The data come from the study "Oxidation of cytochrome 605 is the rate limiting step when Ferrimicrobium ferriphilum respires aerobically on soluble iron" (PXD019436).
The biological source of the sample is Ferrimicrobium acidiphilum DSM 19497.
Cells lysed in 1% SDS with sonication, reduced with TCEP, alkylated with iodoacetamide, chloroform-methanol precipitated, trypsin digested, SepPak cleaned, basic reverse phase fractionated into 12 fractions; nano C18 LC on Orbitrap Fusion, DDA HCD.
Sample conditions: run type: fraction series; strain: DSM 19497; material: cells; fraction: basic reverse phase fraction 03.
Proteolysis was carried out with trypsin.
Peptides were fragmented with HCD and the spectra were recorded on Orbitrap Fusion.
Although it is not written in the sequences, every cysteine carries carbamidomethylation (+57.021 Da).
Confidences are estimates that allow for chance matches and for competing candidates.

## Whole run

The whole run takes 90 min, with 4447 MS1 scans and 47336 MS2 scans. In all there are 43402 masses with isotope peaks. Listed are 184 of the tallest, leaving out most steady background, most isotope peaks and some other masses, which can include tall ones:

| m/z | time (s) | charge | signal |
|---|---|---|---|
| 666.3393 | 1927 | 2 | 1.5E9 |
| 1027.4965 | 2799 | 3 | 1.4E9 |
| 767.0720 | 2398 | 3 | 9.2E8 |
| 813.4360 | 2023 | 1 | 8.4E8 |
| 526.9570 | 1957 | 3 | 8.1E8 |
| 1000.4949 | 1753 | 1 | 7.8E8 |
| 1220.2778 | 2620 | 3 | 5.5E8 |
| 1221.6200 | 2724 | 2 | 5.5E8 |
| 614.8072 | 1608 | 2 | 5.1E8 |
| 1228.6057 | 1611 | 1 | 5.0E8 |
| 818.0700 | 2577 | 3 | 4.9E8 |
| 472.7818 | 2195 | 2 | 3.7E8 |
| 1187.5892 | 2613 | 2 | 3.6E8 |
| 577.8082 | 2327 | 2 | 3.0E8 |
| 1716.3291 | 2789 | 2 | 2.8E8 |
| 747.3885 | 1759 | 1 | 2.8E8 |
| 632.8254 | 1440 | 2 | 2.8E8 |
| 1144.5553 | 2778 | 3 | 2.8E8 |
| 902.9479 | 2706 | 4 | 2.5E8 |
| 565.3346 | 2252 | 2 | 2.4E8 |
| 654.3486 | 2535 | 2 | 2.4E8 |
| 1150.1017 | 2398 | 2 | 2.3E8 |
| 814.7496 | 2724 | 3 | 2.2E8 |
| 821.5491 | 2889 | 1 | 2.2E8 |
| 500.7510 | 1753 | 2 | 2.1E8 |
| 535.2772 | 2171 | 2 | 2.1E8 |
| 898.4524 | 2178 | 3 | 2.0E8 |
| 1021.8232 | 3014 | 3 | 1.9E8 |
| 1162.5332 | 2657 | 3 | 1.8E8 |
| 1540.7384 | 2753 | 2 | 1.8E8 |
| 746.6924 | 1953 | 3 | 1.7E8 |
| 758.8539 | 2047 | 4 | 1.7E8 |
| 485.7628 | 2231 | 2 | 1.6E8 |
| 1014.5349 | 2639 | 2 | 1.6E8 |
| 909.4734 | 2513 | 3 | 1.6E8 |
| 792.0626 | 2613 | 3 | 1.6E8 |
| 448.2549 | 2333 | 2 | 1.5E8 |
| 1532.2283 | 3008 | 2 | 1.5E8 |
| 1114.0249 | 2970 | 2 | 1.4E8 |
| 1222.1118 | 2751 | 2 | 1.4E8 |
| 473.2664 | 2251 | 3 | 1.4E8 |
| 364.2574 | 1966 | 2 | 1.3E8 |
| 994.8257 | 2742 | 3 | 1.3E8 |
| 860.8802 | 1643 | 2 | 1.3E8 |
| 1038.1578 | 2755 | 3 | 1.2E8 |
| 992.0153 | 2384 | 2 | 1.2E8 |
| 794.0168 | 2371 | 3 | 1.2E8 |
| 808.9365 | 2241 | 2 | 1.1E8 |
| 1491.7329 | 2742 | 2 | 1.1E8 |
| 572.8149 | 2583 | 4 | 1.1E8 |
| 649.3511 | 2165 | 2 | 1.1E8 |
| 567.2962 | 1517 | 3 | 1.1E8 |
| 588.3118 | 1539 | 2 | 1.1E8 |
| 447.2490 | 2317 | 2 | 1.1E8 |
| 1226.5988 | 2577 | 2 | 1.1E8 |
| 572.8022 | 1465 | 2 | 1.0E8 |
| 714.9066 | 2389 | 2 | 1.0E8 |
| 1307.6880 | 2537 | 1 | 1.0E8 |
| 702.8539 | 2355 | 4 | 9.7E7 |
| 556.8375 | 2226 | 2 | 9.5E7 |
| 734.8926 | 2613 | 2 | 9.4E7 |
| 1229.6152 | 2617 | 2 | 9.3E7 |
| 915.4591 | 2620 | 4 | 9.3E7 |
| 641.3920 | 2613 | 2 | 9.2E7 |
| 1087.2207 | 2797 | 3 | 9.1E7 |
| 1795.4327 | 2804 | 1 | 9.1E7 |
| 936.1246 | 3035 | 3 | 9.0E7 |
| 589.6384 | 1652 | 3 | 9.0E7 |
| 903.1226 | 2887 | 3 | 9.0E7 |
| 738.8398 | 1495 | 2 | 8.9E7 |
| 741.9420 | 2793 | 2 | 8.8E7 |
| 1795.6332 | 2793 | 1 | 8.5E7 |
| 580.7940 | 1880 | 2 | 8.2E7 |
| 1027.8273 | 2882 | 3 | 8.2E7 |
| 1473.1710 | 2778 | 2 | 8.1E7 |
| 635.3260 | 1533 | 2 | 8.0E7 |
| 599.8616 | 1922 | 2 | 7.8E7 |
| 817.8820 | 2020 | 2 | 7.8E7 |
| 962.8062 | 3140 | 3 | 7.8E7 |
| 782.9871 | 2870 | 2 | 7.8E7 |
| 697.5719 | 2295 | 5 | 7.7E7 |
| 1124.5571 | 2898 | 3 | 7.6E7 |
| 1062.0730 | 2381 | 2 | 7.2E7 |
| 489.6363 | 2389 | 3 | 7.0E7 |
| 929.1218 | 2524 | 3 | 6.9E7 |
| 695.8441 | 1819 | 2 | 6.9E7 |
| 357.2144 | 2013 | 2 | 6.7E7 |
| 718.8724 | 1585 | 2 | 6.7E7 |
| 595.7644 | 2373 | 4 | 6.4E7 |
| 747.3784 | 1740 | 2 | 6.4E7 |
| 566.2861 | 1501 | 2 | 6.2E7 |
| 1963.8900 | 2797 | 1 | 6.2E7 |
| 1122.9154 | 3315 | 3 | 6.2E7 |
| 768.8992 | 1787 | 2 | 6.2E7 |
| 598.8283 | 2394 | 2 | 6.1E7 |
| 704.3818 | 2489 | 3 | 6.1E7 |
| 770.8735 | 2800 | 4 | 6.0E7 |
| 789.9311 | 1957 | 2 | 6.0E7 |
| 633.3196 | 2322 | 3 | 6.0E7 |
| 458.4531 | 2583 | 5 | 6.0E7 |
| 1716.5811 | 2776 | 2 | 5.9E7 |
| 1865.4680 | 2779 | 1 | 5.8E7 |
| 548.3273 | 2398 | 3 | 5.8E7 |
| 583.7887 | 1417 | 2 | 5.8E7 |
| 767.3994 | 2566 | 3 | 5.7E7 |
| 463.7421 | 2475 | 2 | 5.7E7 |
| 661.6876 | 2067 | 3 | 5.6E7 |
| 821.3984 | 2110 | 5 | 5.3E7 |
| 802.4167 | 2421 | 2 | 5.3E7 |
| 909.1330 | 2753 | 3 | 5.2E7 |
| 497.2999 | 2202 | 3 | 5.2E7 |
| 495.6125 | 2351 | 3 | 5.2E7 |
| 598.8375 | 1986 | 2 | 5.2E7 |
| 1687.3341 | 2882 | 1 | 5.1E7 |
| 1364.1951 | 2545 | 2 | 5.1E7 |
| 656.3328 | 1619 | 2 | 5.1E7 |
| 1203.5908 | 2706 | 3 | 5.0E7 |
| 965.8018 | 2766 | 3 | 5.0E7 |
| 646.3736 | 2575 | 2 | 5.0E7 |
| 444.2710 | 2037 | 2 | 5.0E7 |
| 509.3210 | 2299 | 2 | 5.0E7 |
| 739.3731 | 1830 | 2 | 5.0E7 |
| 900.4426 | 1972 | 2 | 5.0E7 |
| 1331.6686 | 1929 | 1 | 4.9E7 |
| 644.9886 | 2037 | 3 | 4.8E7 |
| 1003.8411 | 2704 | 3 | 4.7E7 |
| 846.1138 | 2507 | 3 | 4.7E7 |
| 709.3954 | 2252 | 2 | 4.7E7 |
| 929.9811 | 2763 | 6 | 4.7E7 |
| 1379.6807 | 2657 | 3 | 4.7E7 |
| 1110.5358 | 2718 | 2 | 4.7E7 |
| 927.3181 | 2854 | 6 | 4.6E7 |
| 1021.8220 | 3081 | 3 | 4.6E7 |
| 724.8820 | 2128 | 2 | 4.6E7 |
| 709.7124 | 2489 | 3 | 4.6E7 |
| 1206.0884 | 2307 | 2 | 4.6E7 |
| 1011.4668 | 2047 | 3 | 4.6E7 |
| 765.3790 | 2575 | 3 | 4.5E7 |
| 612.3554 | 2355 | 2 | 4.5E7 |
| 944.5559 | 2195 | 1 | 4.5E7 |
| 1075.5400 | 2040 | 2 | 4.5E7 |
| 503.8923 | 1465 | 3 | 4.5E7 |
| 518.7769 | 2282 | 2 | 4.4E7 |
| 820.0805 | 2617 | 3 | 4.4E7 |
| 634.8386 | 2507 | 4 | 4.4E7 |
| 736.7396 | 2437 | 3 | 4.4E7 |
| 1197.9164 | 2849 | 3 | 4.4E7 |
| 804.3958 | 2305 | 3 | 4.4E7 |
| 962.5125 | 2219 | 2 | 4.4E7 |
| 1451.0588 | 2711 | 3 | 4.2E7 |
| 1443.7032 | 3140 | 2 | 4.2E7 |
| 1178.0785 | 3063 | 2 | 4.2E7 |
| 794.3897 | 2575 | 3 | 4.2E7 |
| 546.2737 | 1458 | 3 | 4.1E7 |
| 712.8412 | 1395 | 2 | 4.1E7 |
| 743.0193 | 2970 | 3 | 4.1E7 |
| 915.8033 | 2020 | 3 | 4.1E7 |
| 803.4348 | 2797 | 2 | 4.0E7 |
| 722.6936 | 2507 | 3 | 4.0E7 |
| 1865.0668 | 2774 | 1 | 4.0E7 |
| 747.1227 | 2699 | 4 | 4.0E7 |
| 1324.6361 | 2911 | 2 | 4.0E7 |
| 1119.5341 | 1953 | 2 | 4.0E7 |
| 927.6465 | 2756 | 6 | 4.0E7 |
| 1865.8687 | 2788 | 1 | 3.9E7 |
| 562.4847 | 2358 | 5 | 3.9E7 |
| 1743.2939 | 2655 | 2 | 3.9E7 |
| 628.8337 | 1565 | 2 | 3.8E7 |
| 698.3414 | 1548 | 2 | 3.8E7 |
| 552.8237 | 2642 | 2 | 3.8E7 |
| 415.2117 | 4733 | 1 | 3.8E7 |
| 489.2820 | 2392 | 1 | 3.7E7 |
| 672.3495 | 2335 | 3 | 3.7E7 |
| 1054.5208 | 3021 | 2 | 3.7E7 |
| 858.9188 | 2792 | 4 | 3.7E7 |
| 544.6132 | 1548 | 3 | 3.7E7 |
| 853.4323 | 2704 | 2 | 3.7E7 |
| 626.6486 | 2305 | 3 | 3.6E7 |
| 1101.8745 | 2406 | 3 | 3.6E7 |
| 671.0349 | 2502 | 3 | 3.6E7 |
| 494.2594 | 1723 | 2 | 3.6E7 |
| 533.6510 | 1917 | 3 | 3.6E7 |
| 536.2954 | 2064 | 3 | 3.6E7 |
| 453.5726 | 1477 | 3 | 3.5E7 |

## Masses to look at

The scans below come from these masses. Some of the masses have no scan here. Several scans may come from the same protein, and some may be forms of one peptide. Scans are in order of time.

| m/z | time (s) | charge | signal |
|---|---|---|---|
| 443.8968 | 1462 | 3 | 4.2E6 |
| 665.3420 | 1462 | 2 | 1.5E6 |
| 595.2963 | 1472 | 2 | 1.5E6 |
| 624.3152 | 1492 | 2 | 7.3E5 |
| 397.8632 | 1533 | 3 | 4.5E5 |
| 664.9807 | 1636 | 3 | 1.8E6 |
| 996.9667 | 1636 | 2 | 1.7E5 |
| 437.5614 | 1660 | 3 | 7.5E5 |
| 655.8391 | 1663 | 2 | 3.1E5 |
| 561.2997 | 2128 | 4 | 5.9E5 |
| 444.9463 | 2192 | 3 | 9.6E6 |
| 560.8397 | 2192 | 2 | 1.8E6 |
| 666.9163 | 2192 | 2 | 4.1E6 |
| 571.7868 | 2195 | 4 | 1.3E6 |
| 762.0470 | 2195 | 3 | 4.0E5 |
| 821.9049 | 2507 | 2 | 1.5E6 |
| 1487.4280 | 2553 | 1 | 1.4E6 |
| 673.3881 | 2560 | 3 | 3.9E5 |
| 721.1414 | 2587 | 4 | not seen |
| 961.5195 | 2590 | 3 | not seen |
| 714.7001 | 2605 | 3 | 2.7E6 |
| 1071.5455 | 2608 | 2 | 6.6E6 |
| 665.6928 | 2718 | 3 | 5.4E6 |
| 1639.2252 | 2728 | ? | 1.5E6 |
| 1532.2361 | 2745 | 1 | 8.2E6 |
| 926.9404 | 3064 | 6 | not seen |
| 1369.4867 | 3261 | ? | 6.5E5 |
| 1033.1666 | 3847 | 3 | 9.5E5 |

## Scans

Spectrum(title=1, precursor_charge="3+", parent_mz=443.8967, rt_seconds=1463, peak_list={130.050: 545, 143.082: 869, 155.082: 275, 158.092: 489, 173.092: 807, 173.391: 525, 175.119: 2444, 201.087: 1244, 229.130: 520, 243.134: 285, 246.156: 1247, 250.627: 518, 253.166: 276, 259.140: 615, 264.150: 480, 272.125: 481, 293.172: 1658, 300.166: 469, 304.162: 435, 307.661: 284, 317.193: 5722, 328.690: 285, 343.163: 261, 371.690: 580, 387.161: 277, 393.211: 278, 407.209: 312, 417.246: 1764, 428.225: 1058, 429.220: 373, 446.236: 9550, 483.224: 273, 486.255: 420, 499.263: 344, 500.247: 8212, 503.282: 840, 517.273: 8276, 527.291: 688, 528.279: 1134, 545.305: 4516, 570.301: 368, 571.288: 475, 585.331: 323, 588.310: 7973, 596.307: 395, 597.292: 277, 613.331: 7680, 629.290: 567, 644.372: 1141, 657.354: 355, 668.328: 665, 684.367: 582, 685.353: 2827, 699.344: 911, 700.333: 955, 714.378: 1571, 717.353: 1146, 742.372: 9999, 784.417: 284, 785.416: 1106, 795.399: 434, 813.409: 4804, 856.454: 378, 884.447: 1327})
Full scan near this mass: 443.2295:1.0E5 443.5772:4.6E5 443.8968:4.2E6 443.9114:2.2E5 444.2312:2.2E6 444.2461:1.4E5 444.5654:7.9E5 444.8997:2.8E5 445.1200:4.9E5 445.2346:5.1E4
Ranked matches:
1) IRDDLEAAEAAR	very strong
From: ATP synthase subunit b (atpF, A0A0D8FWR0)
Explained peaks: int. AA = 143.082; y1-NH3 = 158.092; int. EA-CO = 173.092; y1 = 175.119; int. EA = 201.087; y2-NH3 = 229.130; int. LE = 243.134; y2 = 246.156; b4(2+) = 250.627; b2-NH3 = 253.166; y5(2+) = 259.140; int. EAA = 272.125; y3-NH3 = 300.166; y3 = 317.193; int. AAEA = 343.163; b6(2+) = 371.690; int. RDD = 387.161; b7(2+) = 407.209; y4-H2O = 428.225; y4 = 446.236; b4-NH3 = 483.224; y5-H2O = 499.263; b4 = 500.247; y5 = 517.273; y6-H2O = 570.301; y6-NH3 = 571.288; y6 = 588.310; b5-NH3 = 596.307; b5 = 613.331; y7-H2O = 699.344; y7-NH3 = 700.333; a6 = 714.378; y7 = 717.353; b6 = 742.372; a7 = 785.416; b7-H2O = 795.399; b7 = 813.409; a8 = 856.454; b8 = 884.447
Another precursor seems to contribute: KIEDQAVQLER, charge 3, m/z 443.58; its peaks: y2 = 304.162; y3 = 417.246; b4 = 486.255; y4 = 545.305; y5 = 644.372; b6 = 685.353; b7 = 784.417

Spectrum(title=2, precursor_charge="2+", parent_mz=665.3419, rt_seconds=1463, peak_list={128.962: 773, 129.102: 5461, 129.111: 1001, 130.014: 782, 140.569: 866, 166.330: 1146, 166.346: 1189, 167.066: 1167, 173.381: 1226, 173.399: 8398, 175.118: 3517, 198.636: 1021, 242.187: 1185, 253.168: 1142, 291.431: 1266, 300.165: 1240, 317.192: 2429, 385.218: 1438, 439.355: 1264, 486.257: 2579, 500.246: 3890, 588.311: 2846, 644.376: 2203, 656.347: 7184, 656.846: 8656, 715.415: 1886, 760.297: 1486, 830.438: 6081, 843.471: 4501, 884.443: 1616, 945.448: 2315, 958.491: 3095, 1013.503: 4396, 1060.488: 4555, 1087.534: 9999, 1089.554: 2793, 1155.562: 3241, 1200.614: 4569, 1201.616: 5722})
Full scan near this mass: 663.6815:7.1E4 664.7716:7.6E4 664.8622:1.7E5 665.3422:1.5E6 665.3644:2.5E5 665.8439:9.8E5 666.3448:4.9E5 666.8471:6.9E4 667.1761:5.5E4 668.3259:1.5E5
The same neutral mass as scan 1, at another charge and at about the same time. The peaks in common include that scan's b4, b8, y1, y3 and y6.
Ranked matches:
1) IRDDLEAAEAAR	very strong
From: ATP synthase subunit b (atpF, A0A0D8FWR0)
Explained peaks: y1 = 175.118; b2-NH3 = 253.168; y3-NH3 = 300.165; y3 = 317.192; b3 = 385.218; b4 = 500.246; y6 = 588.311; y8 = 830.438; b8 = 884.443; y10 = 1060.488; b11 = 1155.562
Another precursor seems to contribute: KIEDQAVQLER, charge 2, m/z 664.86; its peaks: b2 = 242.187; b4 = 486.257; y7 = 843.471; y8 = 958.491; y9 = 1087.534; y10 = 1200.614

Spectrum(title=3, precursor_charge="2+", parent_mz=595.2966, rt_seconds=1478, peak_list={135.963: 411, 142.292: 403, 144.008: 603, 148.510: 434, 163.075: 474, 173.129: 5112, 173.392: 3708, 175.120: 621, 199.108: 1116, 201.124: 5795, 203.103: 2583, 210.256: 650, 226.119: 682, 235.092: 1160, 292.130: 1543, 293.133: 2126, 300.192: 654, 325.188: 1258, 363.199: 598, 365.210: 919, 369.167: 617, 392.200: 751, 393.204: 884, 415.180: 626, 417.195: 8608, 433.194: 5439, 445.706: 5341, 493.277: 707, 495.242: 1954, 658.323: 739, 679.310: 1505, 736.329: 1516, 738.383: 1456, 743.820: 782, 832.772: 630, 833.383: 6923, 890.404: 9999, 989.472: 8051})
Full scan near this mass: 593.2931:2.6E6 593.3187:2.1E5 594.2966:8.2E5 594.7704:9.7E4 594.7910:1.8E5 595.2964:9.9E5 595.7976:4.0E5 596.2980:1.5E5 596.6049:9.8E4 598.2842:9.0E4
Ranked matches:
1) TVVGPGPEYDR	very strong
From: MarR family protein (FEAC_01710, A0A0D8FYL0)
Explained peaks: a2 = 173.129; y1 = 175.120; b2 = 201.124; b3 = 300.192; y7(2+) = 417.195; y8(2+) = 445.706; b6-H2O = 493.277; y9(2+) = 495.242; y5 = 679.310; y6 = 736.329; y7 = 833.383; y8 = 890.404; y9 = 989.472

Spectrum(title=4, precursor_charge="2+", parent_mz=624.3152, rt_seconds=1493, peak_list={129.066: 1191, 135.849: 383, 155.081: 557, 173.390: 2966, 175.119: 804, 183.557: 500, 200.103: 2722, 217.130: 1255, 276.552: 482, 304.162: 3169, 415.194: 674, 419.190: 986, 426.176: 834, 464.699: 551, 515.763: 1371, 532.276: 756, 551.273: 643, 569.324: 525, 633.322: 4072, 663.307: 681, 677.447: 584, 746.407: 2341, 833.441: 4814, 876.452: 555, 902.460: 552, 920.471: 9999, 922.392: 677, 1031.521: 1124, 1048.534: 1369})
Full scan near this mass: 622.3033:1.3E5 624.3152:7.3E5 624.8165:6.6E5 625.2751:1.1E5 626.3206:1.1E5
Ranked matches:
1) GAAQSSITLDER	very strong
From: Uncharacterized protein (FEAC_14830, A0A0D8FU88)
Explained peaks: b2 = 129.066; y1 = 175.119; b3 = 200.103; y2 = 304.162; b5 = 415.194; y3 = 419.190; y9-H2O(2+) = 515.763; y4 = 532.276; y5 = 633.322; y6 = 746.407; y7 = 833.441; y8-H2O = 902.460; y8 = 920.471; y9 = 1048.534

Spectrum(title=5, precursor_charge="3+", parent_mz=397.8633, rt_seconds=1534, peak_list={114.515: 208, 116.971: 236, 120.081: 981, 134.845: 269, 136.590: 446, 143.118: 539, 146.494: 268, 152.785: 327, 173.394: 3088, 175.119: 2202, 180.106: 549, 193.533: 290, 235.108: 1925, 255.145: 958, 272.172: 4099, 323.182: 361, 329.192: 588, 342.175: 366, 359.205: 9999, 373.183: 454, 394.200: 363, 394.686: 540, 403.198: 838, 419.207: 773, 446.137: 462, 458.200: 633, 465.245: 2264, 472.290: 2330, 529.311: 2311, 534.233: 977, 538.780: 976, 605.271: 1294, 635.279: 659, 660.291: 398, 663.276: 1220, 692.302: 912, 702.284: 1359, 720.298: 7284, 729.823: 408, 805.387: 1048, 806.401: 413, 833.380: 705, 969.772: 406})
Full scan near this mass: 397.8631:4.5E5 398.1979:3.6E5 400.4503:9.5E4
Ranked matches:
1) DFRN[Deamidated]EGLSPR	very strong
From: Lysine--tRNA ligase (lysS, A0A0D8FV51)
Explained peaks: Imm-F = 120.081; y2(2+) = 136.590; y1 = 175.119; y3(2+) = 180.106; a2 = 235.108; y2-NH3 = 255.145; y2 = 272.172; y3-NH3 = 342.175; y3 = 359.205; b3 = 419.207; int. RN[Deamidated]EG = 458.200; y8(2+) = 465.245; y4 = 472.290; y5 = 529.311; b4 = 534.233; y9(2+) = 538.780; a5 = 635.279; b5 = 663.276; a6 = 692.302; b6-H2O = 702.284; b6 = 720.298; a7 = 805.387; b7 = 833.380

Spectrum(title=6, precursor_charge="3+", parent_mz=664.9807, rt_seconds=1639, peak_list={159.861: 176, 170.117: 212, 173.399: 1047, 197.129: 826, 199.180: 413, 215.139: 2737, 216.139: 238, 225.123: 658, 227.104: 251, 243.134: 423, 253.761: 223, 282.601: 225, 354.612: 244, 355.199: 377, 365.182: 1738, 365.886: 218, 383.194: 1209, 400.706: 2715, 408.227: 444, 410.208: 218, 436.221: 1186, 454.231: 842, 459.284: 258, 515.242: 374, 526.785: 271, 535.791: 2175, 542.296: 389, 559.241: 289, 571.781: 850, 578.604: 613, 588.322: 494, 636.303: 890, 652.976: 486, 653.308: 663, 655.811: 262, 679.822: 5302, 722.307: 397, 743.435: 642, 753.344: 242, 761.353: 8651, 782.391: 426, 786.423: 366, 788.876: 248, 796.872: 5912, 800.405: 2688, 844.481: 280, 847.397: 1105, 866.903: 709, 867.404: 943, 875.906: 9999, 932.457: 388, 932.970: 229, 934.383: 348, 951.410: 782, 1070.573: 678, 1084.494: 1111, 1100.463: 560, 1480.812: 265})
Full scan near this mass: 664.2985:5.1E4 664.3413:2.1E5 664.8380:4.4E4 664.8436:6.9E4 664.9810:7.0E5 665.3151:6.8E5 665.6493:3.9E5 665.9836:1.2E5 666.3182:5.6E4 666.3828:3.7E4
Ranked matches:
1) EIGTAYSELNDPDEQRR	very strong
From: Lysine--tRNA ligase (lysS, A0A0D8FV51)
Explained peaks: a2 = 215.139; b2-H2O = 225.123; b2 = 243.134; b4-H2O = 383.194; y6(2+) = 400.706; b5-H2O = 454.231; y3 = 459.284; y8(2+) = 515.242; y9(2+) = 571.781; y4 = 588.322; y10(2+) = 636.303; y11(2+) = 679.822; y12(2+) = 761.353; y6-H2O = 782.391; y13(2+) = 796.872; y6 = 800.405; y14(2+) = 847.397; y15-H2O(2+) = 866.903; y15-NH3(2+) = 867.404; y15(2+) = 875.906; y16(2+) = 932.457

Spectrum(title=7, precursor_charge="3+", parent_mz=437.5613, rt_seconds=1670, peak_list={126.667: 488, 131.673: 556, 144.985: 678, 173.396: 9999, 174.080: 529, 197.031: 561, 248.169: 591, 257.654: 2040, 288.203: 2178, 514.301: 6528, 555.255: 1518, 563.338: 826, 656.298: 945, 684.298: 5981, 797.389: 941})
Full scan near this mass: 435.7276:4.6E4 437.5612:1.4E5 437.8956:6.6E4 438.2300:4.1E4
Ranked matches:
1) GRDPEELPELR	strong
From: Mycothiol S-conjugate amidase (mca1, A0A0D8FYB5)
Explained peaks: y4(2+) = 257.654; y2 = 288.203; y4 = 514.301; b5 = 555.255; a6 = 656.298; b6 = 684.298; b7 = 797.389

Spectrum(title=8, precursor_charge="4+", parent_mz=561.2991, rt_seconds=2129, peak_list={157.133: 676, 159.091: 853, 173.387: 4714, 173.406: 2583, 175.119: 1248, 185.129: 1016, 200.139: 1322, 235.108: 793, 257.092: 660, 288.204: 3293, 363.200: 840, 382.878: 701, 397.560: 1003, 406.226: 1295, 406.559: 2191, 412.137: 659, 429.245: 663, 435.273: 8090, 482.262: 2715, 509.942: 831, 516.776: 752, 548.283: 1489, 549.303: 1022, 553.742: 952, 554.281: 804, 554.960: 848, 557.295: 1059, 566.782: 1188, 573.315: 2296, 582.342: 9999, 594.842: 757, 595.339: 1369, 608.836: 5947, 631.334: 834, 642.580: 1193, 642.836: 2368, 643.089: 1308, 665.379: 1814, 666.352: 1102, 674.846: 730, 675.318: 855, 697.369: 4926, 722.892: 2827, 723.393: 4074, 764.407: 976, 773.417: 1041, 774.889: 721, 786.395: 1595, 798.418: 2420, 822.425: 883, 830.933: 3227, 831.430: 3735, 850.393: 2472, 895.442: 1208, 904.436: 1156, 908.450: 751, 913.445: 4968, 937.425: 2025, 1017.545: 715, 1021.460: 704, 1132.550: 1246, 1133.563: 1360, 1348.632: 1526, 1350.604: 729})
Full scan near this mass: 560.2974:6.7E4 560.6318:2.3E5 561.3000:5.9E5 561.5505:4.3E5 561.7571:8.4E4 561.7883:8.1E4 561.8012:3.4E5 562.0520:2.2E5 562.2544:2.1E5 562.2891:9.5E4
Ranked matches:
1) IAKPFVTHHNALDTDFFLR	very strong
From: Lysine--tRNA ligase (lysS, A0A0D8FV51)
Explained peaks: a2 = 157.133; y1 = 175.119; b2 = 185.129; int. AK = 200.139; y2 = 288.204; b11(3+) = 406.226; y3 = 435.273; b13(3+) = 482.262; b10(2+) = 573.315; y4 = 582.342; b11(2+) = 608.836; b12(2+) = 665.379; y5 = 697.369; b13(2+) = 722.892; b13(2+) 13C = 723.393; b14-H2O(2+) = 764.407; b14(2+) = 773.417; y6 = 798.418; b15(2+) = 830.933; b15(2+) 13C = 831.430; y7-H2O = 895.442; y15-NH3(2+) = 908.450; y7 = 913.445

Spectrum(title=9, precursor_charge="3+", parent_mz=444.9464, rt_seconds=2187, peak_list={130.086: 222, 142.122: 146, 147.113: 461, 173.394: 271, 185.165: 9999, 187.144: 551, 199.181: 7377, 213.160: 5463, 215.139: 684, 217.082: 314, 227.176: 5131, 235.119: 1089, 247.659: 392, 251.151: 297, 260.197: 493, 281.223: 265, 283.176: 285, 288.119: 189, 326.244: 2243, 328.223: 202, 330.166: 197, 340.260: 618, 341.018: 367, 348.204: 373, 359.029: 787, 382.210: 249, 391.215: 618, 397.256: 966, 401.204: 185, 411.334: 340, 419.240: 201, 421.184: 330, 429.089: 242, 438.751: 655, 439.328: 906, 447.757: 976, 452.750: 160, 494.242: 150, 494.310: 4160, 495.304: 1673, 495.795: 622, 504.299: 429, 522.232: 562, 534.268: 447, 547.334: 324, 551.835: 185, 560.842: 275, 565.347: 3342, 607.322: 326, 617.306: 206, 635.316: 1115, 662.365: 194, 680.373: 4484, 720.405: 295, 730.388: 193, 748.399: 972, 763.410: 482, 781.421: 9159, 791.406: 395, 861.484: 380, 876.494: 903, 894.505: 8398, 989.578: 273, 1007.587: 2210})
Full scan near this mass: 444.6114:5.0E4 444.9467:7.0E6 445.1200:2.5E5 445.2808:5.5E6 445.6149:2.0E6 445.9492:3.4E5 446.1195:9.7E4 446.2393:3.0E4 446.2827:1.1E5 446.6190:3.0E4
Ranked matches:
1) LVILLTDAPHIK	very strong
From: Lysine--tRNA ligase (lysS, A0A0D8FV51)
Explained peaks: y1-NH3 = 130.086; y1 = 147.113; a2 = 185.165; int. LT-CO = 187.144; int. IL-CO = 199.181; b2 = 213.160; int. LT = 215.139; int. TD = 217.082; int. IL = 227.176; int. PH = 235.119; y4(2+) = 247.659; int. HI = 251.151; y2 = 260.197; y5(2+) = 283.176; int. TDA = 288.119; b3 = 326.244; int. LLT = 328.223; int. LTD = 330.166; int. ILL = 340.260; int. PHI = 348.204; y7-H2O(2+) = 382.210; y7(2+) = 391.215; y3 = 397.256; int. LTDA = 401.204; a4 = 411.334; int. APHI = 419.240; int. DAPH = 421.184; y8-H2O(2+) = 438.751; b4 = 439.328; y8(2+) = 447.757; y4 = 494.310; y9(2+) = 504.299; y10-H2O(2+) = 551.835; y10(2+) = 560.842; y5 = 565.347; y6-H2O = 662.365; y6 = 680.373; y7-H2O = 763.410; y7 = 781.421; y8-H2O = 876.494; y8 = 894.505; y9-H2O = 989.578; y9 = 1007.587

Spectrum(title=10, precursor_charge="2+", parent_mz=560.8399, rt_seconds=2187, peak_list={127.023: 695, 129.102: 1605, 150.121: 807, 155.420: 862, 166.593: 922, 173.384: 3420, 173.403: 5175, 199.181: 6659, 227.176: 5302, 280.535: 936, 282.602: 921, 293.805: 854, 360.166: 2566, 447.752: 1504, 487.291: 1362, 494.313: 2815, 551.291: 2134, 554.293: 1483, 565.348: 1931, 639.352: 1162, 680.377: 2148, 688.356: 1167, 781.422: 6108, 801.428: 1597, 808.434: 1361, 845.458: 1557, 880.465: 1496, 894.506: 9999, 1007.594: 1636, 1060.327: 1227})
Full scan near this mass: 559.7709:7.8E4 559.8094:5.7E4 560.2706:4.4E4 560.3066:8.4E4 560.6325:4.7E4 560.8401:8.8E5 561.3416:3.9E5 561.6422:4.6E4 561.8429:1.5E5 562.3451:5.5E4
Against scan 9, the neutral mass is about 212.15 Da lighter. The two peak together, so the shorter may have broken off the longer in the ion source. The peaks in common include scan 9's y4, y5, y6, y7, y8, y8(2+) and y9. Moved by the same mass: scan 9's b4 to 227.176 (b2 here).
Ranked matches:
1) ILLTDAPHIK	very strong
From: Lysine--tRNA ligase (lysS, A0A0D8FV51)
Explained peaks: y1-H2O = 129.102; a2 = 199.181; b2 = 227.176; y8(2+) = 447.752; y4 = 494.313; y5 = 565.348; y6 = 680.377; y7 = 781.422; y8 = 894.506; y9 = 1007.594

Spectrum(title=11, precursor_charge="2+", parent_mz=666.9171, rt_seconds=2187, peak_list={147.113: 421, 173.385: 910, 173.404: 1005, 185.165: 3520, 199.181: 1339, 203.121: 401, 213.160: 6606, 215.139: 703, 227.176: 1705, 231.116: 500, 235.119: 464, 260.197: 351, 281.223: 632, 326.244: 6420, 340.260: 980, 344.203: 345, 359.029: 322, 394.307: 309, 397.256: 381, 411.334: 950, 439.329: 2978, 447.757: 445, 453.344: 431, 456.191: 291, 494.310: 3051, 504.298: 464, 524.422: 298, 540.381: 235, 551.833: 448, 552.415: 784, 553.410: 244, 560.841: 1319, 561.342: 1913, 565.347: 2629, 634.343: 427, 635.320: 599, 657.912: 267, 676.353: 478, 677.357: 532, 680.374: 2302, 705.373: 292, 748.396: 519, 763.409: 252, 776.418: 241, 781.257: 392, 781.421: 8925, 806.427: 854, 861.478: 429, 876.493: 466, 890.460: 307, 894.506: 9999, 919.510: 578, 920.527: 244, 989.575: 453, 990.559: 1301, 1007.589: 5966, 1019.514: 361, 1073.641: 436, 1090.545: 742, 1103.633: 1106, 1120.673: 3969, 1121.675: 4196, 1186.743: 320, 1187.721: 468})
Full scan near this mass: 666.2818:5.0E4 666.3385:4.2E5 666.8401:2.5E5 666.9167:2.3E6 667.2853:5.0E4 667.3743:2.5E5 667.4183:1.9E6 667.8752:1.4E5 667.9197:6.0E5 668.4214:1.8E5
Same neutral mass as scan 9, at another charge and at about the same time. The peaks in common include scan 9's y5, y6, y7, y8, y8(2+), y9, y9(2+) and y10(2+).
Ranked matches:
1) LVILLTDAPHIK	very strong
From: Lysine--tRNA ligase (lysS, A0A0D8FV51)
Explained peaks: y1 = 147.113; a2 = 185.165; int. IL-CO = 199.181; b2 = 213.160; int. LT = 215.139; int. IL = 227.176; int. PH = 235.119; y2 = 260.197; b3 = 326.244; int. ILL = 340.260; y3 = 397.256; a4 = 411.334; b4 = 439.329; y8(2+) = 447.757; y4 = 494.310; y9(2+) = 504.298; y10-H2O(2+) = 551.833; b5 = 552.415; y10(2+) = 560.841; y5 = 565.347; precursor-H2O(2+) = 657.912; y6 = 680.374; y7-H2O = 763.409; y7 = 781.421; y8-H2O = 876.493; y8 = 894.506; y9-H2O = 989.575; y9-NH3 = 990.559; y9 = 1007.589; b10 = 1073.641; y10 = 1120.673; y10 13C = 1121.675

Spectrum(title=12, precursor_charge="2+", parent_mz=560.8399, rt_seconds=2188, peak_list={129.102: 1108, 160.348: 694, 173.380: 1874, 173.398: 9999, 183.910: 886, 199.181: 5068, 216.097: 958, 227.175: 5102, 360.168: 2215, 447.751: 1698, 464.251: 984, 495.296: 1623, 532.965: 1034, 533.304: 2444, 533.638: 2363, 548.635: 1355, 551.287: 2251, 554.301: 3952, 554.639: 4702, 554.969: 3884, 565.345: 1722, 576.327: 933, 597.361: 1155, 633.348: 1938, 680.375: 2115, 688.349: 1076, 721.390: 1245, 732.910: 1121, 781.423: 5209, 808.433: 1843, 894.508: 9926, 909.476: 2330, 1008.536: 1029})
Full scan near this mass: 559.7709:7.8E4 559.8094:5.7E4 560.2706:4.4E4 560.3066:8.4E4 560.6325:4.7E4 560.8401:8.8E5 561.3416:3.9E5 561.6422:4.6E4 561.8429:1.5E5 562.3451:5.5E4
Same precursor as scan 10 and at about the same time. Recurring here: that scan's b2, y5, y6, y7, y8 and y8(2+).
Ranked matches:
1) ILLTDAPHIK	strong
From: Lysine--tRNA ligase (lysS, A0A0D8FV51)
Explained peaks: y1-H2O = 129.102; a2 = 199.181; b2 = 227.175; y8(2+) = 447.751; y9-H2O(2+) = 495.296; y5 = 565.345; y6 = 680.375; y7 = 781.423; y8 = 894.508

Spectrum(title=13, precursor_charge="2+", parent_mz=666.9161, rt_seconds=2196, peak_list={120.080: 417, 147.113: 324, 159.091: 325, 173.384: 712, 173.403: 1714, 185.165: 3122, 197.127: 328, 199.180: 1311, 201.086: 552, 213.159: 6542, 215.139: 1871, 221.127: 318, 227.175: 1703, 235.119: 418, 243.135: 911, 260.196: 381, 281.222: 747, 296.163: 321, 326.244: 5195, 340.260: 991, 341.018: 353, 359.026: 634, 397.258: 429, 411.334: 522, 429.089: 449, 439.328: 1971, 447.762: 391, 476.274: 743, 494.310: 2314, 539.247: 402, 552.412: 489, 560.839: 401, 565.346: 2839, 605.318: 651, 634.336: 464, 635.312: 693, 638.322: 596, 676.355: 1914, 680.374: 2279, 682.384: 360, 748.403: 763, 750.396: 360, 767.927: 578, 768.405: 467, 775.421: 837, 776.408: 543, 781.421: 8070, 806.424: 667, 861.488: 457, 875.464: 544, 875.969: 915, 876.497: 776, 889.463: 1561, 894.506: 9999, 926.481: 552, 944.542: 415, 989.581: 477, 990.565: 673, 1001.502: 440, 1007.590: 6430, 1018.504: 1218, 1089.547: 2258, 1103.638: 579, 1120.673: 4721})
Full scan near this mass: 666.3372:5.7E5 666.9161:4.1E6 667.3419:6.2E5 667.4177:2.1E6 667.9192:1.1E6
Same neutral mass as scan 9, at another charge and at about the same time. Shared peaks include scan 9's y4, y5, y6, y7, y8, y8(2+), y9 and y10(2+).
Ranked matches:
1) LVILLTDAPHIK	very strong
From: Lysine--tRNA ligase (lysS, A0A0D8FV51)
Explained peaks: y1 = 147.113; a2 = 185.165; int. LT-H2O = 197.127; int. IL-CO = 199.180; b2 = 213.159; int. LT = 215.139; int. IL = 227.175; int. PH = 235.119; y2 = 260.196; b3 = 326.244; int. ILL = 340.260; y3 = 397.258; a4 = 411.334; b4 = 439.328; y8(2+) = 447.762; y4 = 494.310; b5 = 552.412; y10(2+) = 560.839; y5 = 565.346; y6 = 680.374; y7 = 781.421; y8-H2O = 876.497; y8 = 894.506; y9-H2O = 989.581; y9-NH3 = 990.565; y9 = 1007.590; y10-NH3 = 1103.638; y10 = 1120.673
Another precursor seems to contribute: ELAENVAESLEK, charge 2, m/z 666.34; its peaks: b2 = 243.135; y4 = 476.274; y5 = 605.318; y6 = 676.355; y7 = 775.421; y8 = 889.463; y9 = 1018.504; y10 = 1089.547

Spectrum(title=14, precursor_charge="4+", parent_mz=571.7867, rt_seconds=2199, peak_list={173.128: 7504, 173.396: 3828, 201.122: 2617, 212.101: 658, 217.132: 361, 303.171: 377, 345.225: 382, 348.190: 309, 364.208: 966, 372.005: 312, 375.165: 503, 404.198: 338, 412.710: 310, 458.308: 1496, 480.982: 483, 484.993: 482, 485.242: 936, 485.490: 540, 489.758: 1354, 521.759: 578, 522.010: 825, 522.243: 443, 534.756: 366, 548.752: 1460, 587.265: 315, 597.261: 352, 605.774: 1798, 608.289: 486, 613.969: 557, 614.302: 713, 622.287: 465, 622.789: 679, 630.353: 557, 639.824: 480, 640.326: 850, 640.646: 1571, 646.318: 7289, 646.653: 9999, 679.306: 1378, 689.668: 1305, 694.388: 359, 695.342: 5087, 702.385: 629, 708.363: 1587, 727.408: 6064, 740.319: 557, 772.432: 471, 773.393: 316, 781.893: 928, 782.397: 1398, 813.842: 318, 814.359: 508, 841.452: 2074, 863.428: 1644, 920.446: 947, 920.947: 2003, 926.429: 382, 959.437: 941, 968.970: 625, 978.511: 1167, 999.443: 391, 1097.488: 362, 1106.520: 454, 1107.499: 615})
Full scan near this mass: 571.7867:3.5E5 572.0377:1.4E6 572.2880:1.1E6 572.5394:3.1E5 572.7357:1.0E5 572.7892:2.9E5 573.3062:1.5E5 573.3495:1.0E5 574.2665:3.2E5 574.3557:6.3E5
Ranked matches:
1) SLFPNYFHNSVHNPGDIGIR	very strong
From: Uncharacterized protein (FEAC_14830, A0A0D8FU88)
Explained peaks: a2 = 173.128; b2 = 201.122; int. PN = 212.101; y3 = 345.225; b3 = 348.190; y7(2+) = 364.208; int. PNY = 375.165; y8-NH3(2+) = 412.710; y4 = 458.308; y17(4+) = 484.993; y17(4+) 13C = 485.242; y17(4+) 13C2 = 485.490; y9(2+) = 489.758; y18(4+) = 521.759; y18(4+) 13C = 522.010; y16(3+) = 613.969; y16(3+) 13C = 614.302; y6 = 630.353; y12(2+) = 639.824; y17(3+) = 646.318; y17(3+) 13C = 646.653; y18(3+) = 695.342; y13(2+) = 708.363; y7 = 727.408; y14-NH3(2+) = 773.393; y14(2+) = 781.893; y14(2+) 13C = 782.397; y8 = 841.452; y15(2+) = 863.428; y16(2+) = 920.446; y16(2+) 13C = 920.947; y17(2+) = 968.970; y9 = 978.511

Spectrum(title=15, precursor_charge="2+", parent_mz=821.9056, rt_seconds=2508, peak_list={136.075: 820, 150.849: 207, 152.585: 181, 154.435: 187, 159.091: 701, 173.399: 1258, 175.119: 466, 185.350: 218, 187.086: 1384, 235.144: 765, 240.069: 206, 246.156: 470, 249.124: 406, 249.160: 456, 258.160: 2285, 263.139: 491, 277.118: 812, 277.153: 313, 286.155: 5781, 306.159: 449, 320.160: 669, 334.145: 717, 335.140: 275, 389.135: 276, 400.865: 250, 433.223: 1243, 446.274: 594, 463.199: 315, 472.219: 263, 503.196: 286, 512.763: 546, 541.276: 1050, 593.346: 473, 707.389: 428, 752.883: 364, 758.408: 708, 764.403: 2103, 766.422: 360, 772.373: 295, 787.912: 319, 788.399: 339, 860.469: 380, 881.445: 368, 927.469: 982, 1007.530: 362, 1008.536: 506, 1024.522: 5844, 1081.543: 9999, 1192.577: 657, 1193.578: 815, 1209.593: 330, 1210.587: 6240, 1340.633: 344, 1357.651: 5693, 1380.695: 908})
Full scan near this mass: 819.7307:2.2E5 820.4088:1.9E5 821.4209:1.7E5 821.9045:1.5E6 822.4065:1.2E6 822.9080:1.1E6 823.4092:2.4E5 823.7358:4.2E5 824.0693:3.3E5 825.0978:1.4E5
Ranked matches:
1) VWFEGPYGNFTVAR	very strong
From: Anaerobic sulfite reductase subunit B (asrB, A0A0D8FXQ2)
Explained peaks: Imm-Y = 136.075; Imm-W = 159.091; y1 = 175.119; y2 = 246.156; int. FT = 249.124; a2 = 258.160; int. FE = 277.118; b2 = 286.155; b3 = 433.223; y4 = 446.274; int. WFE = 463.199; y9(2+) = 512.763; y10(2+) = 541.276; y5 = 593.346; y6 = 707.389; y7 = 764.403; y13(2+) = 772.373; y8 = 927.469; y9 = 1024.522; y10 = 1081.543; y11-H2O = 1192.577; y11-H2O 13C = 1193.578; y11 = 1210.587; y12-NH3 = 1340.633; y12 = 1357.651

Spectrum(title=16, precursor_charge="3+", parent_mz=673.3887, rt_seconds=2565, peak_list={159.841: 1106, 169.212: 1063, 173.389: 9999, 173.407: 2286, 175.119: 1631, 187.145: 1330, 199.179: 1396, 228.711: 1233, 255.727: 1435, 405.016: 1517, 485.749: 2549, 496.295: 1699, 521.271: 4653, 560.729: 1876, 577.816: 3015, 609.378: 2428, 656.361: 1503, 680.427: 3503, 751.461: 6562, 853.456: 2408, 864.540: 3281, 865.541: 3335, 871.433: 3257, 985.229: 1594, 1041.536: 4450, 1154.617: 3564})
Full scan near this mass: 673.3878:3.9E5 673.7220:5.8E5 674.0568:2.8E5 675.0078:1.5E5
Ranked matches:
1) RAAEAGVTDVALIAALALHR	strong
From: LarA-like N-terminal domain-containing protein (FEAC_14380, A0A0D8FUL5)
Explained peaks: y1 = 175.119; b10(2+) = 485.749; y4 = 496.295; b11(2+) = 521.271; b12(2+) = 577.816; y5 = 609.378; y6 = 680.427; y7 = 751.461; y8 = 864.540; y8 13C = 865.541; b9 = 871.433; b11 = 1041.536; b12 = 1154.617

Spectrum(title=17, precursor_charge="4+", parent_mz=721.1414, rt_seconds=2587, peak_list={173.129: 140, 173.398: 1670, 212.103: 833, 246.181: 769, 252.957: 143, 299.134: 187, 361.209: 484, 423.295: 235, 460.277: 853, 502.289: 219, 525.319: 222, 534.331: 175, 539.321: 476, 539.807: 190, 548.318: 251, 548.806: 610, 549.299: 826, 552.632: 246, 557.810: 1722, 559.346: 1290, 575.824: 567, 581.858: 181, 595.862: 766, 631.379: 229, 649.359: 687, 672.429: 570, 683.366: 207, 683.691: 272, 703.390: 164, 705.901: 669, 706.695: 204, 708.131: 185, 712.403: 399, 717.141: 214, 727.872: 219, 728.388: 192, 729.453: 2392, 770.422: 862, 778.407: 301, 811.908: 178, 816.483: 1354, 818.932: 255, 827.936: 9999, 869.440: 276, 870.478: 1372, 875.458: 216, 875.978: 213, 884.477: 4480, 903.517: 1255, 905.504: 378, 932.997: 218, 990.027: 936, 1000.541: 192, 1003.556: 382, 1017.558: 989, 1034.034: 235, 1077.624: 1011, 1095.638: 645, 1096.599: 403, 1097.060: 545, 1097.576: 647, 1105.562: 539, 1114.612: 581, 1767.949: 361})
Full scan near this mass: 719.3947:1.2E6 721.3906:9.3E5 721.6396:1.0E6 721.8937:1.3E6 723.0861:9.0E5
Ranked matches:
1) VTLGIRPEHFFLEDLPNSSGLVVDVK	very strong
From: Trehalose import ATP-binding protein SugC (sugC2, A0A0D8FRC8)
Explained peaks: a2 = 173.129; int. PN = 212.103; y2 = 246.181; int. PNS = 299.134; y3 = 361.209; y4 = 460.277; b9(2+) = 502.289; y11-H2O(2+) = 548.806; y11-NH3(2+) = 549.299; y11(2+) = 557.810; y5 = 559.346; b10(2+) = 575.824; b11(2+) = 649.359; y6 = 672.429; b12(2+) = 705.901; y14-NH3(2+) = 727.872; y7 = 729.453; b13(2+) = 770.422; y8 = 816.483; b14-H2O(2+) = 818.932; b14(2+) = 827.936; b15(2+) = 884.477; y9 = 903.517; b16(2+) = 932.997; b17(2+) = 990.027; y10-NH3 = 1000.541; y10 = 1017.558; y11-H2O = 1096.599; b20-NH3(2+) = 1097.060; b20(2+) = 1105.562; y11 = 1114.612; b15 = 1767.949

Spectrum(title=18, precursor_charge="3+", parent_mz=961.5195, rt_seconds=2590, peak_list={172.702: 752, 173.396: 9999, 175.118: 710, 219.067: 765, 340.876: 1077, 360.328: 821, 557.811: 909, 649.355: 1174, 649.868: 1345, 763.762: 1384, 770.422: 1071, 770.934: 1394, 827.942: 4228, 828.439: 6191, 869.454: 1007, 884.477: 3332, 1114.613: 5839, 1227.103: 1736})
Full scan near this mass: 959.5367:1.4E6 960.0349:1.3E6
Ranked matches:
1) VTLGIRPEHFFLEDLPNSSGLVVDVK selected as M+1	weak
From: Trehalose import ATP-binding protein SugC (sugC2, A0A0D8FRC8), if the peptide is right
Explained peaks: y11(2+) = 557.811; b11(2+) = 649.355; b13(2+) = 770.422; b14(2+) = 827.942; b14(2+) 13C = 828.439; b15(2+) = 884.477; y11 = 1114.613

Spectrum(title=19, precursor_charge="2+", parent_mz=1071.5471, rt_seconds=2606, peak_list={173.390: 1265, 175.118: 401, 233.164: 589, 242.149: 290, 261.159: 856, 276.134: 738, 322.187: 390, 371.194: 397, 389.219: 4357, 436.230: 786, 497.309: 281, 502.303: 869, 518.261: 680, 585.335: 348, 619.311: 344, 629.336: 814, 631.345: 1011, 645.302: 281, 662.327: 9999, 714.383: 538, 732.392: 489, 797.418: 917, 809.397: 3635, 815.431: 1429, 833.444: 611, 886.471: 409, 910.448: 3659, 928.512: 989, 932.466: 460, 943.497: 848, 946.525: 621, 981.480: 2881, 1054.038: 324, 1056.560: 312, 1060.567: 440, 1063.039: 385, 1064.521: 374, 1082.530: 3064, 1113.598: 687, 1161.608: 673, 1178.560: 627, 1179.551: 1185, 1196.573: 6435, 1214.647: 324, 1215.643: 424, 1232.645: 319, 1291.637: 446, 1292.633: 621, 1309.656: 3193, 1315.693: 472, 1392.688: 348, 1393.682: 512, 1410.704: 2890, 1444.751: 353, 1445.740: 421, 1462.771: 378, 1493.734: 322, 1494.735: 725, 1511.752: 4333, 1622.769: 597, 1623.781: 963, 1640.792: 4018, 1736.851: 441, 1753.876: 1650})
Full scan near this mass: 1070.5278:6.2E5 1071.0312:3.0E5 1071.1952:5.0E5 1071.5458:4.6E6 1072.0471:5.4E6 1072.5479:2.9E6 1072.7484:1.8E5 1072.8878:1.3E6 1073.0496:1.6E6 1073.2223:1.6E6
Ranked matches:
1) IFQIETTLNTATFPENFR	very strong
From: LarA-like N-terminal domain-containing protein (FEAC_14380, A0A0D8FUL5)
Explained peaks: y1 = 175.118; a2 = 233.164; int. QI = 242.149; b2 = 261.159; int. FQ = 276.134; y2 = 322.187; int. QIE = 371.194; b3 = 389.219; y3 = 436.230; b4 = 502.303; int. FQIE = 518.261; b5 = 631.345; y5-NH3 = 645.302; y5 = 662.327; b6-H2O = 714.383; b6 = 732.392; y6 = 809.397; b7-H2O = 815.431; b7 = 833.444; y7 = 910.448; b8-H2O = 928.512; y16-H2O(2+) = 932.466; b8 = 946.525; y8 = 981.480; b9 = 1060.567; precursor-NH3(2+) = 1063.039; y9-H2O = 1064.521; y9 = 1082.530; b10 = 1161.608; y10-H2O = 1178.560; y10-NH3 = 1179.551; y10 = 1196.573; b11-H2O = 1214.647; b11-H2O 13C = 1215.643; b11 = 1232.645; y11-H2O = 1291.637; y11-NH3 = 1292.633; y11 = 1309.656; b12-H2O = 1315.693; y12-H2O = 1392.688; y12-NH3 = 1393.682; y12 = 1410.704; b13-H2O = 1462.771; y13-H2O = 1493.734; y13-NH3 = 1494.735; y13 = 1511.752; y14-H2O = 1622.769; y14-NH3 = 1623.781; y14 = 1640.792; y15-NH3 = 1736.851; y15 = 1753.876

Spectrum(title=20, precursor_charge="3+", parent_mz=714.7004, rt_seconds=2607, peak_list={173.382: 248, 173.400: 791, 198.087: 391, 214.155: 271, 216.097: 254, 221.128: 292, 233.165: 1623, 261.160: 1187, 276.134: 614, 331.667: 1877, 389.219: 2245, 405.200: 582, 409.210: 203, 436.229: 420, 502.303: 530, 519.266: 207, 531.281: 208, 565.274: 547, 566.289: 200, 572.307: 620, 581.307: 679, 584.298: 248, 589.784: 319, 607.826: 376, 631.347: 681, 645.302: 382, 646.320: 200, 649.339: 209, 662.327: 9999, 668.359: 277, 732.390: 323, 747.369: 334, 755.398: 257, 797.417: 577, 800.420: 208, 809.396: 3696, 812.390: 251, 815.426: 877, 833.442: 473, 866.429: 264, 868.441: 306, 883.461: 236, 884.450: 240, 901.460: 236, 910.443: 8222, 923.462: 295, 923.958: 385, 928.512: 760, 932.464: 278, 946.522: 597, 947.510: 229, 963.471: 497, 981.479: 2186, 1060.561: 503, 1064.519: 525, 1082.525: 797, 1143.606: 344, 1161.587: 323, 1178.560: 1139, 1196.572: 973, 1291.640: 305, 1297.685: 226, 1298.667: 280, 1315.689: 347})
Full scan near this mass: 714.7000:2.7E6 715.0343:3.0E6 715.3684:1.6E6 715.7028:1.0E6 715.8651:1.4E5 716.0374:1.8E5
The same neutral mass as scan 19, at another charge and at about the same time. The peaks in common include that scan's b9, y3, y5, y6, y7, y8, y9 and y10.
Ranked matches:
1) IFQIETTLNTATFPENFR	very strong
From: LarA-like N-terminal domain-containing protein (FEAC_14380, A0A0D8FUL5)
Explained peaks: int. NT-H2O = 198.087; int. NT = 216.097; a2 = 233.165; b2 = 261.160; int. FQ = 276.134; y5(2+) = 331.667; b3 = 389.219; y6(2+) = 405.200; y3 = 436.229; b4 = 502.303; y4 = 565.274; y10-H2O(2+) = 589.784; b5 = 631.347; y5-NH3 = 645.302; y11-H2O(2+) = 646.320; y5 = 662.327; b6 = 732.390; y13-H2O(2+) = 747.369; y6 = 809.396; y14-NH3(2+) = 812.390; b7-H2O = 815.426; b7 = 833.442; y15-H2O(2+) = 868.441; y7 = 910.443; b8-H2O = 928.512; y16-H2O(2+) = 932.464; b8 = 946.522; y8-H2O = 963.471; y8 = 981.479; b9 = 1060.561; y9-H2O = 1064.519; y9 = 1082.525; b10-H2O = 1143.606; y10-H2O = 1178.560; y10 = 1196.572; y11-H2O = 1291.640; b12-H2O = 1315.689

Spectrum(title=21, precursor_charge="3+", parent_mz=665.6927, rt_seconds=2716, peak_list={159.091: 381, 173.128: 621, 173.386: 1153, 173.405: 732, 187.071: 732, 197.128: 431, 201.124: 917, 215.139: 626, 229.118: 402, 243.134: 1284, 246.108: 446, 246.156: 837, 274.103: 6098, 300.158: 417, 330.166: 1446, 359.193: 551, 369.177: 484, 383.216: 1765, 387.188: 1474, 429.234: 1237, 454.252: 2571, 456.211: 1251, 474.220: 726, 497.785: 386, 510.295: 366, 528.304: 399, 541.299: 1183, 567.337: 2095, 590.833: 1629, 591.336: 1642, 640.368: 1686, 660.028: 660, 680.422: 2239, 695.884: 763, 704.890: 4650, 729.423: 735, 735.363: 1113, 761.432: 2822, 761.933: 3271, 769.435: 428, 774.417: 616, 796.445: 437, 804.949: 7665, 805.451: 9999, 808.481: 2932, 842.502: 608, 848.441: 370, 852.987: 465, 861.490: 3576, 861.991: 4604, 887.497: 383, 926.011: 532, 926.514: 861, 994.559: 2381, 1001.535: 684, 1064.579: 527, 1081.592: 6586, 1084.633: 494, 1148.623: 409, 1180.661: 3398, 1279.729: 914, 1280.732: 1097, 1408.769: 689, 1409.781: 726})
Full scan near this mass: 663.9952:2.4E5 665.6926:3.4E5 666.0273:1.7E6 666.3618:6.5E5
Ranked matches:
1) SGELSIEVVSWQLLAHAR	very strong
From: Lysine--tRNA ligase (lysS, A0A0D8FV51)
Explained peaks: Imm-W = 159.091; int. LS-CO = 173.128; int. GE = 187.071; int. LS = 201.124; int. EL-CO = 215.139; int. EV = 229.118; int. EL = 243.134; a3 = 246.108; y2 = 246.156; b3 = 274.103; int. GEL = 300.158; int. ELS = 330.166; a4 = 359.193; b4-H2O = 369.177; y3 = 383.216; b4 = 387.188; int. SIEV = 429.234; y4 = 454.252; b5-H2O = 456.211; b5 = 474.220; y8(2+) = 497.785; y9(2+) = 541.299; y5 = 567.337; y10(2+) = 590.833; y10(2+) 13C = 591.336; y11(2+) = 640.368; y6 = 680.422; y12-H2O(2+) = 695.884; y12(2+) = 704.890; y13(2+) = 761.432; y13(2+) 13C = 761.933; y14(2+) = 804.949; y14(2+) 13C = 805.451; y7 = 808.481; y15(2+) = 861.490; y15(2+) 13C = 861.991; y16(2+) = 926.011; y16(2+) 13C = 926.514; y8 = 994.559; y9 = 1081.592; y10 = 1180.661; y11 = 1279.729; y11 13C = 1280.732; y12 = 1408.769; y12 13C = 1409.781

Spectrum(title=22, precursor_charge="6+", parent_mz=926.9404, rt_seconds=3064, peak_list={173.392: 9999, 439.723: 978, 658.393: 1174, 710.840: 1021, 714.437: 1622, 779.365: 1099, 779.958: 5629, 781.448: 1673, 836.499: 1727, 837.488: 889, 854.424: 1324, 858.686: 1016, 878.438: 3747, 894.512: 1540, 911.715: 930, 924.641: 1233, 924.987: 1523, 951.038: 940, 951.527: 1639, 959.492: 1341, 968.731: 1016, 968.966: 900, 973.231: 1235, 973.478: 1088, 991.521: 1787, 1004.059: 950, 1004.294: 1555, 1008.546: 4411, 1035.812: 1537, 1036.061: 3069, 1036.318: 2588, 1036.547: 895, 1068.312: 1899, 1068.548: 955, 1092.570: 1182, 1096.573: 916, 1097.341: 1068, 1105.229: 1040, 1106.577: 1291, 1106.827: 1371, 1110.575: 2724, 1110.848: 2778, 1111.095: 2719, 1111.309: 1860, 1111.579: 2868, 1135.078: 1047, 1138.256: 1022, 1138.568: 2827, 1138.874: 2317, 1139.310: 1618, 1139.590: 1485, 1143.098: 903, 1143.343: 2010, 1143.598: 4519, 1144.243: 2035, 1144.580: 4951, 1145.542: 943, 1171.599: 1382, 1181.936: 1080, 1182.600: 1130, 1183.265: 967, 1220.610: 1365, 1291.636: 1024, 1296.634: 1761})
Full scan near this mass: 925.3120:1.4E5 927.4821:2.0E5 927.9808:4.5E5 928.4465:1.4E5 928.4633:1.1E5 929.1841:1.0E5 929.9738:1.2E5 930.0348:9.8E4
Ranked matches: no reliable match

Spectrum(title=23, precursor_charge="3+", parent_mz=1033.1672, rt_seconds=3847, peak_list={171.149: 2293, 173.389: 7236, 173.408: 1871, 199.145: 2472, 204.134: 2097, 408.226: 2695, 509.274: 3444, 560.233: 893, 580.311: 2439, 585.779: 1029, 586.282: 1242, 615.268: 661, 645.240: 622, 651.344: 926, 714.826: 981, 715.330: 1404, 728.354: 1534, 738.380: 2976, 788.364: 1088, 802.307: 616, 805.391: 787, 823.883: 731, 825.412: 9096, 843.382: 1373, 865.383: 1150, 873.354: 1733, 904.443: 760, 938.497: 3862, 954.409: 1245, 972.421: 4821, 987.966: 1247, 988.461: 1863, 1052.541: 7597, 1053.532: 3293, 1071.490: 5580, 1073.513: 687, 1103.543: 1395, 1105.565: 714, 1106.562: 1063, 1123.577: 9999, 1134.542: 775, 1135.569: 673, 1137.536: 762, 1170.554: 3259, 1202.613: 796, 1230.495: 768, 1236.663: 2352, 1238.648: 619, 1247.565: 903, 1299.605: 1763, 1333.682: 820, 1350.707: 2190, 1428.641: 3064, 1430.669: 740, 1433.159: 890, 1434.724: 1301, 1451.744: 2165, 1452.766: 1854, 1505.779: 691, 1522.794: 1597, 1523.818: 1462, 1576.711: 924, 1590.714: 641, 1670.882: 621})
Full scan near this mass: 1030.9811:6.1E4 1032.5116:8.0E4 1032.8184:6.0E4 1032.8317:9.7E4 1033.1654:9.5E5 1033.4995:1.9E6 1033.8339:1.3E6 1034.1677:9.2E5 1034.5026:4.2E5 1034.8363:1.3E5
Ranked matches:
1) VVADDDLDEVVEEFATNLANLSSAATGFGK	very strong
From: Putative enoyl-CoA hydratase echA8 (echA83, A0A0D8FVV3)
Explained peaks: a2 = 171.149; b2 = 199.145; y2 = 204.134; y4 = 408.226; y5 = 509.274; y6 = 580.311; b6 = 615.268; y7 = 651.344; b7 = 728.354; y8 = 738.380; y9 = 825.412; b8 = 843.382; y10 = 938.497; b9-H2O = 954.409; b9 = 972.421; y11 = 1052.541; b10 = 1071.490; y12-H2O = 1105.565; y12-NH3 = 1106.562; y12 = 1123.577; b11 = 1170.554; y13 = 1236.663; b12 = 1299.605; y14-NH3 = 1333.682; y14 = 1350.707; b13 = 1428.641; y15-NH3 = 1434.724; y15 = 1451.744; y16-NH3 = 1505.779; y16 = 1522.794

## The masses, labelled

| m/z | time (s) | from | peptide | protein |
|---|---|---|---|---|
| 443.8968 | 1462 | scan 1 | IRDDLEAAEAAR | atpF |
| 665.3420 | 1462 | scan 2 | IRDDLEAAEAAR | atpF |
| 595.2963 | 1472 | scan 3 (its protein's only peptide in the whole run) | TVVGPGPEYDR | MarR family protein (A0A0D8FYL0) (rests on one peptide) |
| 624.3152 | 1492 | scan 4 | GAAQSSITLDER | Uncharacterized protein (A0A0D8FU88) |
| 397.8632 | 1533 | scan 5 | DFRN[Deamidated]EGLSPR | lysS |
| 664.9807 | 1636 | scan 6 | EIGTAYSELNDPDEQRR | lysS |
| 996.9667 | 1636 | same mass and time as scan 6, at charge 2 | EIGTAYSELNDPDEQRR | lysS |
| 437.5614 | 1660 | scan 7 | GRDPEELPELR | mca1 |
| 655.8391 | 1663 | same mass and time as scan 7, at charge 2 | GRDPEELPELR | mca1 |
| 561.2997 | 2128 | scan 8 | IAKPFVTHHNALDTDFFLR | lysS |
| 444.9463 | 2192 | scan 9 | LVILLTDAPHIK | lysS |
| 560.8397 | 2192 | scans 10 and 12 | ILLTDAPHIK | lysS |
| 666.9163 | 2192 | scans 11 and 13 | LVILLTDAPHIK | lysS |
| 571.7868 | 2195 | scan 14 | SLFPNYFHNSVHNPGDIGIR | Uncharacterized protein (A0A0D8FU88) |
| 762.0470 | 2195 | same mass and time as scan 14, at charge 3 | SLFPNYFHNSVHNPGDIGIR | Uncharacterized protein (A0A0D8FU88) |
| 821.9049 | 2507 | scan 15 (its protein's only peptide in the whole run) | VWFEGPYGNFTVAR | asrB (rests on one peptide) |
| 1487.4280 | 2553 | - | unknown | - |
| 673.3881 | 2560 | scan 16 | RAAEAGVTDVALIAALALHR | LarA-like N-terminal domain-containing protein (A0A0D8FUL5) |
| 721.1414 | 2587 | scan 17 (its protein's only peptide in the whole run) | VTLGIRPEHFFLEDLPNSSGLVVDVK | sugC2 (rests on one peptide) |
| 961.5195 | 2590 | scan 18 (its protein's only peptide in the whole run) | VTLGIRPEHFFLEDLPNSSGLVVDVK selected as M+1 (uncertain) | sugC2, if the peptide is right (rests on one peptide) |
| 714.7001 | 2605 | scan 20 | IFQIETTLNTATFPENFR | LarA-like N-terminal domain-containing protein (A0A0D8FUL5) |
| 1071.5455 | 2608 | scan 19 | IFQIETTLNTATFPENFR | LarA-like N-terminal domain-containing protein (A0A0D8FUL5) |
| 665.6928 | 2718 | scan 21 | SGELSIEVVSWQLLAHAR | lysS |
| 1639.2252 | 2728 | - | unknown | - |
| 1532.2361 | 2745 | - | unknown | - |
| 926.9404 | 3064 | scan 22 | unknown | - |
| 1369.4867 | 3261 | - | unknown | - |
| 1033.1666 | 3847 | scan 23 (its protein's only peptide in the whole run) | VVADDDLDEVVEEFATNLANLSSAATGFGK | echA83 (rests on one peptide) |

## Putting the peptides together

- Scans 4 and 14: 2 peptides of Uncharacterized protein (FEAC_14830, A0A0D8FU88). These scans cover residues 95-114 and 120-131 of its 208 residues.
- Scans 5, 6, 8, 9, 10, 11, 12, 13 and 21: 6 peptides of Lysine--tRNA ligase (lysS, A0A0D8FV51). These scans cover residues 106-123, 192-210, 234-243, 396-412 and 456-467 of its 480 residues.
- Scans 16, 19 and 20: 2 peptides of LarA-like N-terminal domain-containing protein (FEAC_14380, A0A0D8FUL5). These scans cover residues 107-126 and 254-271 of its 528 residues.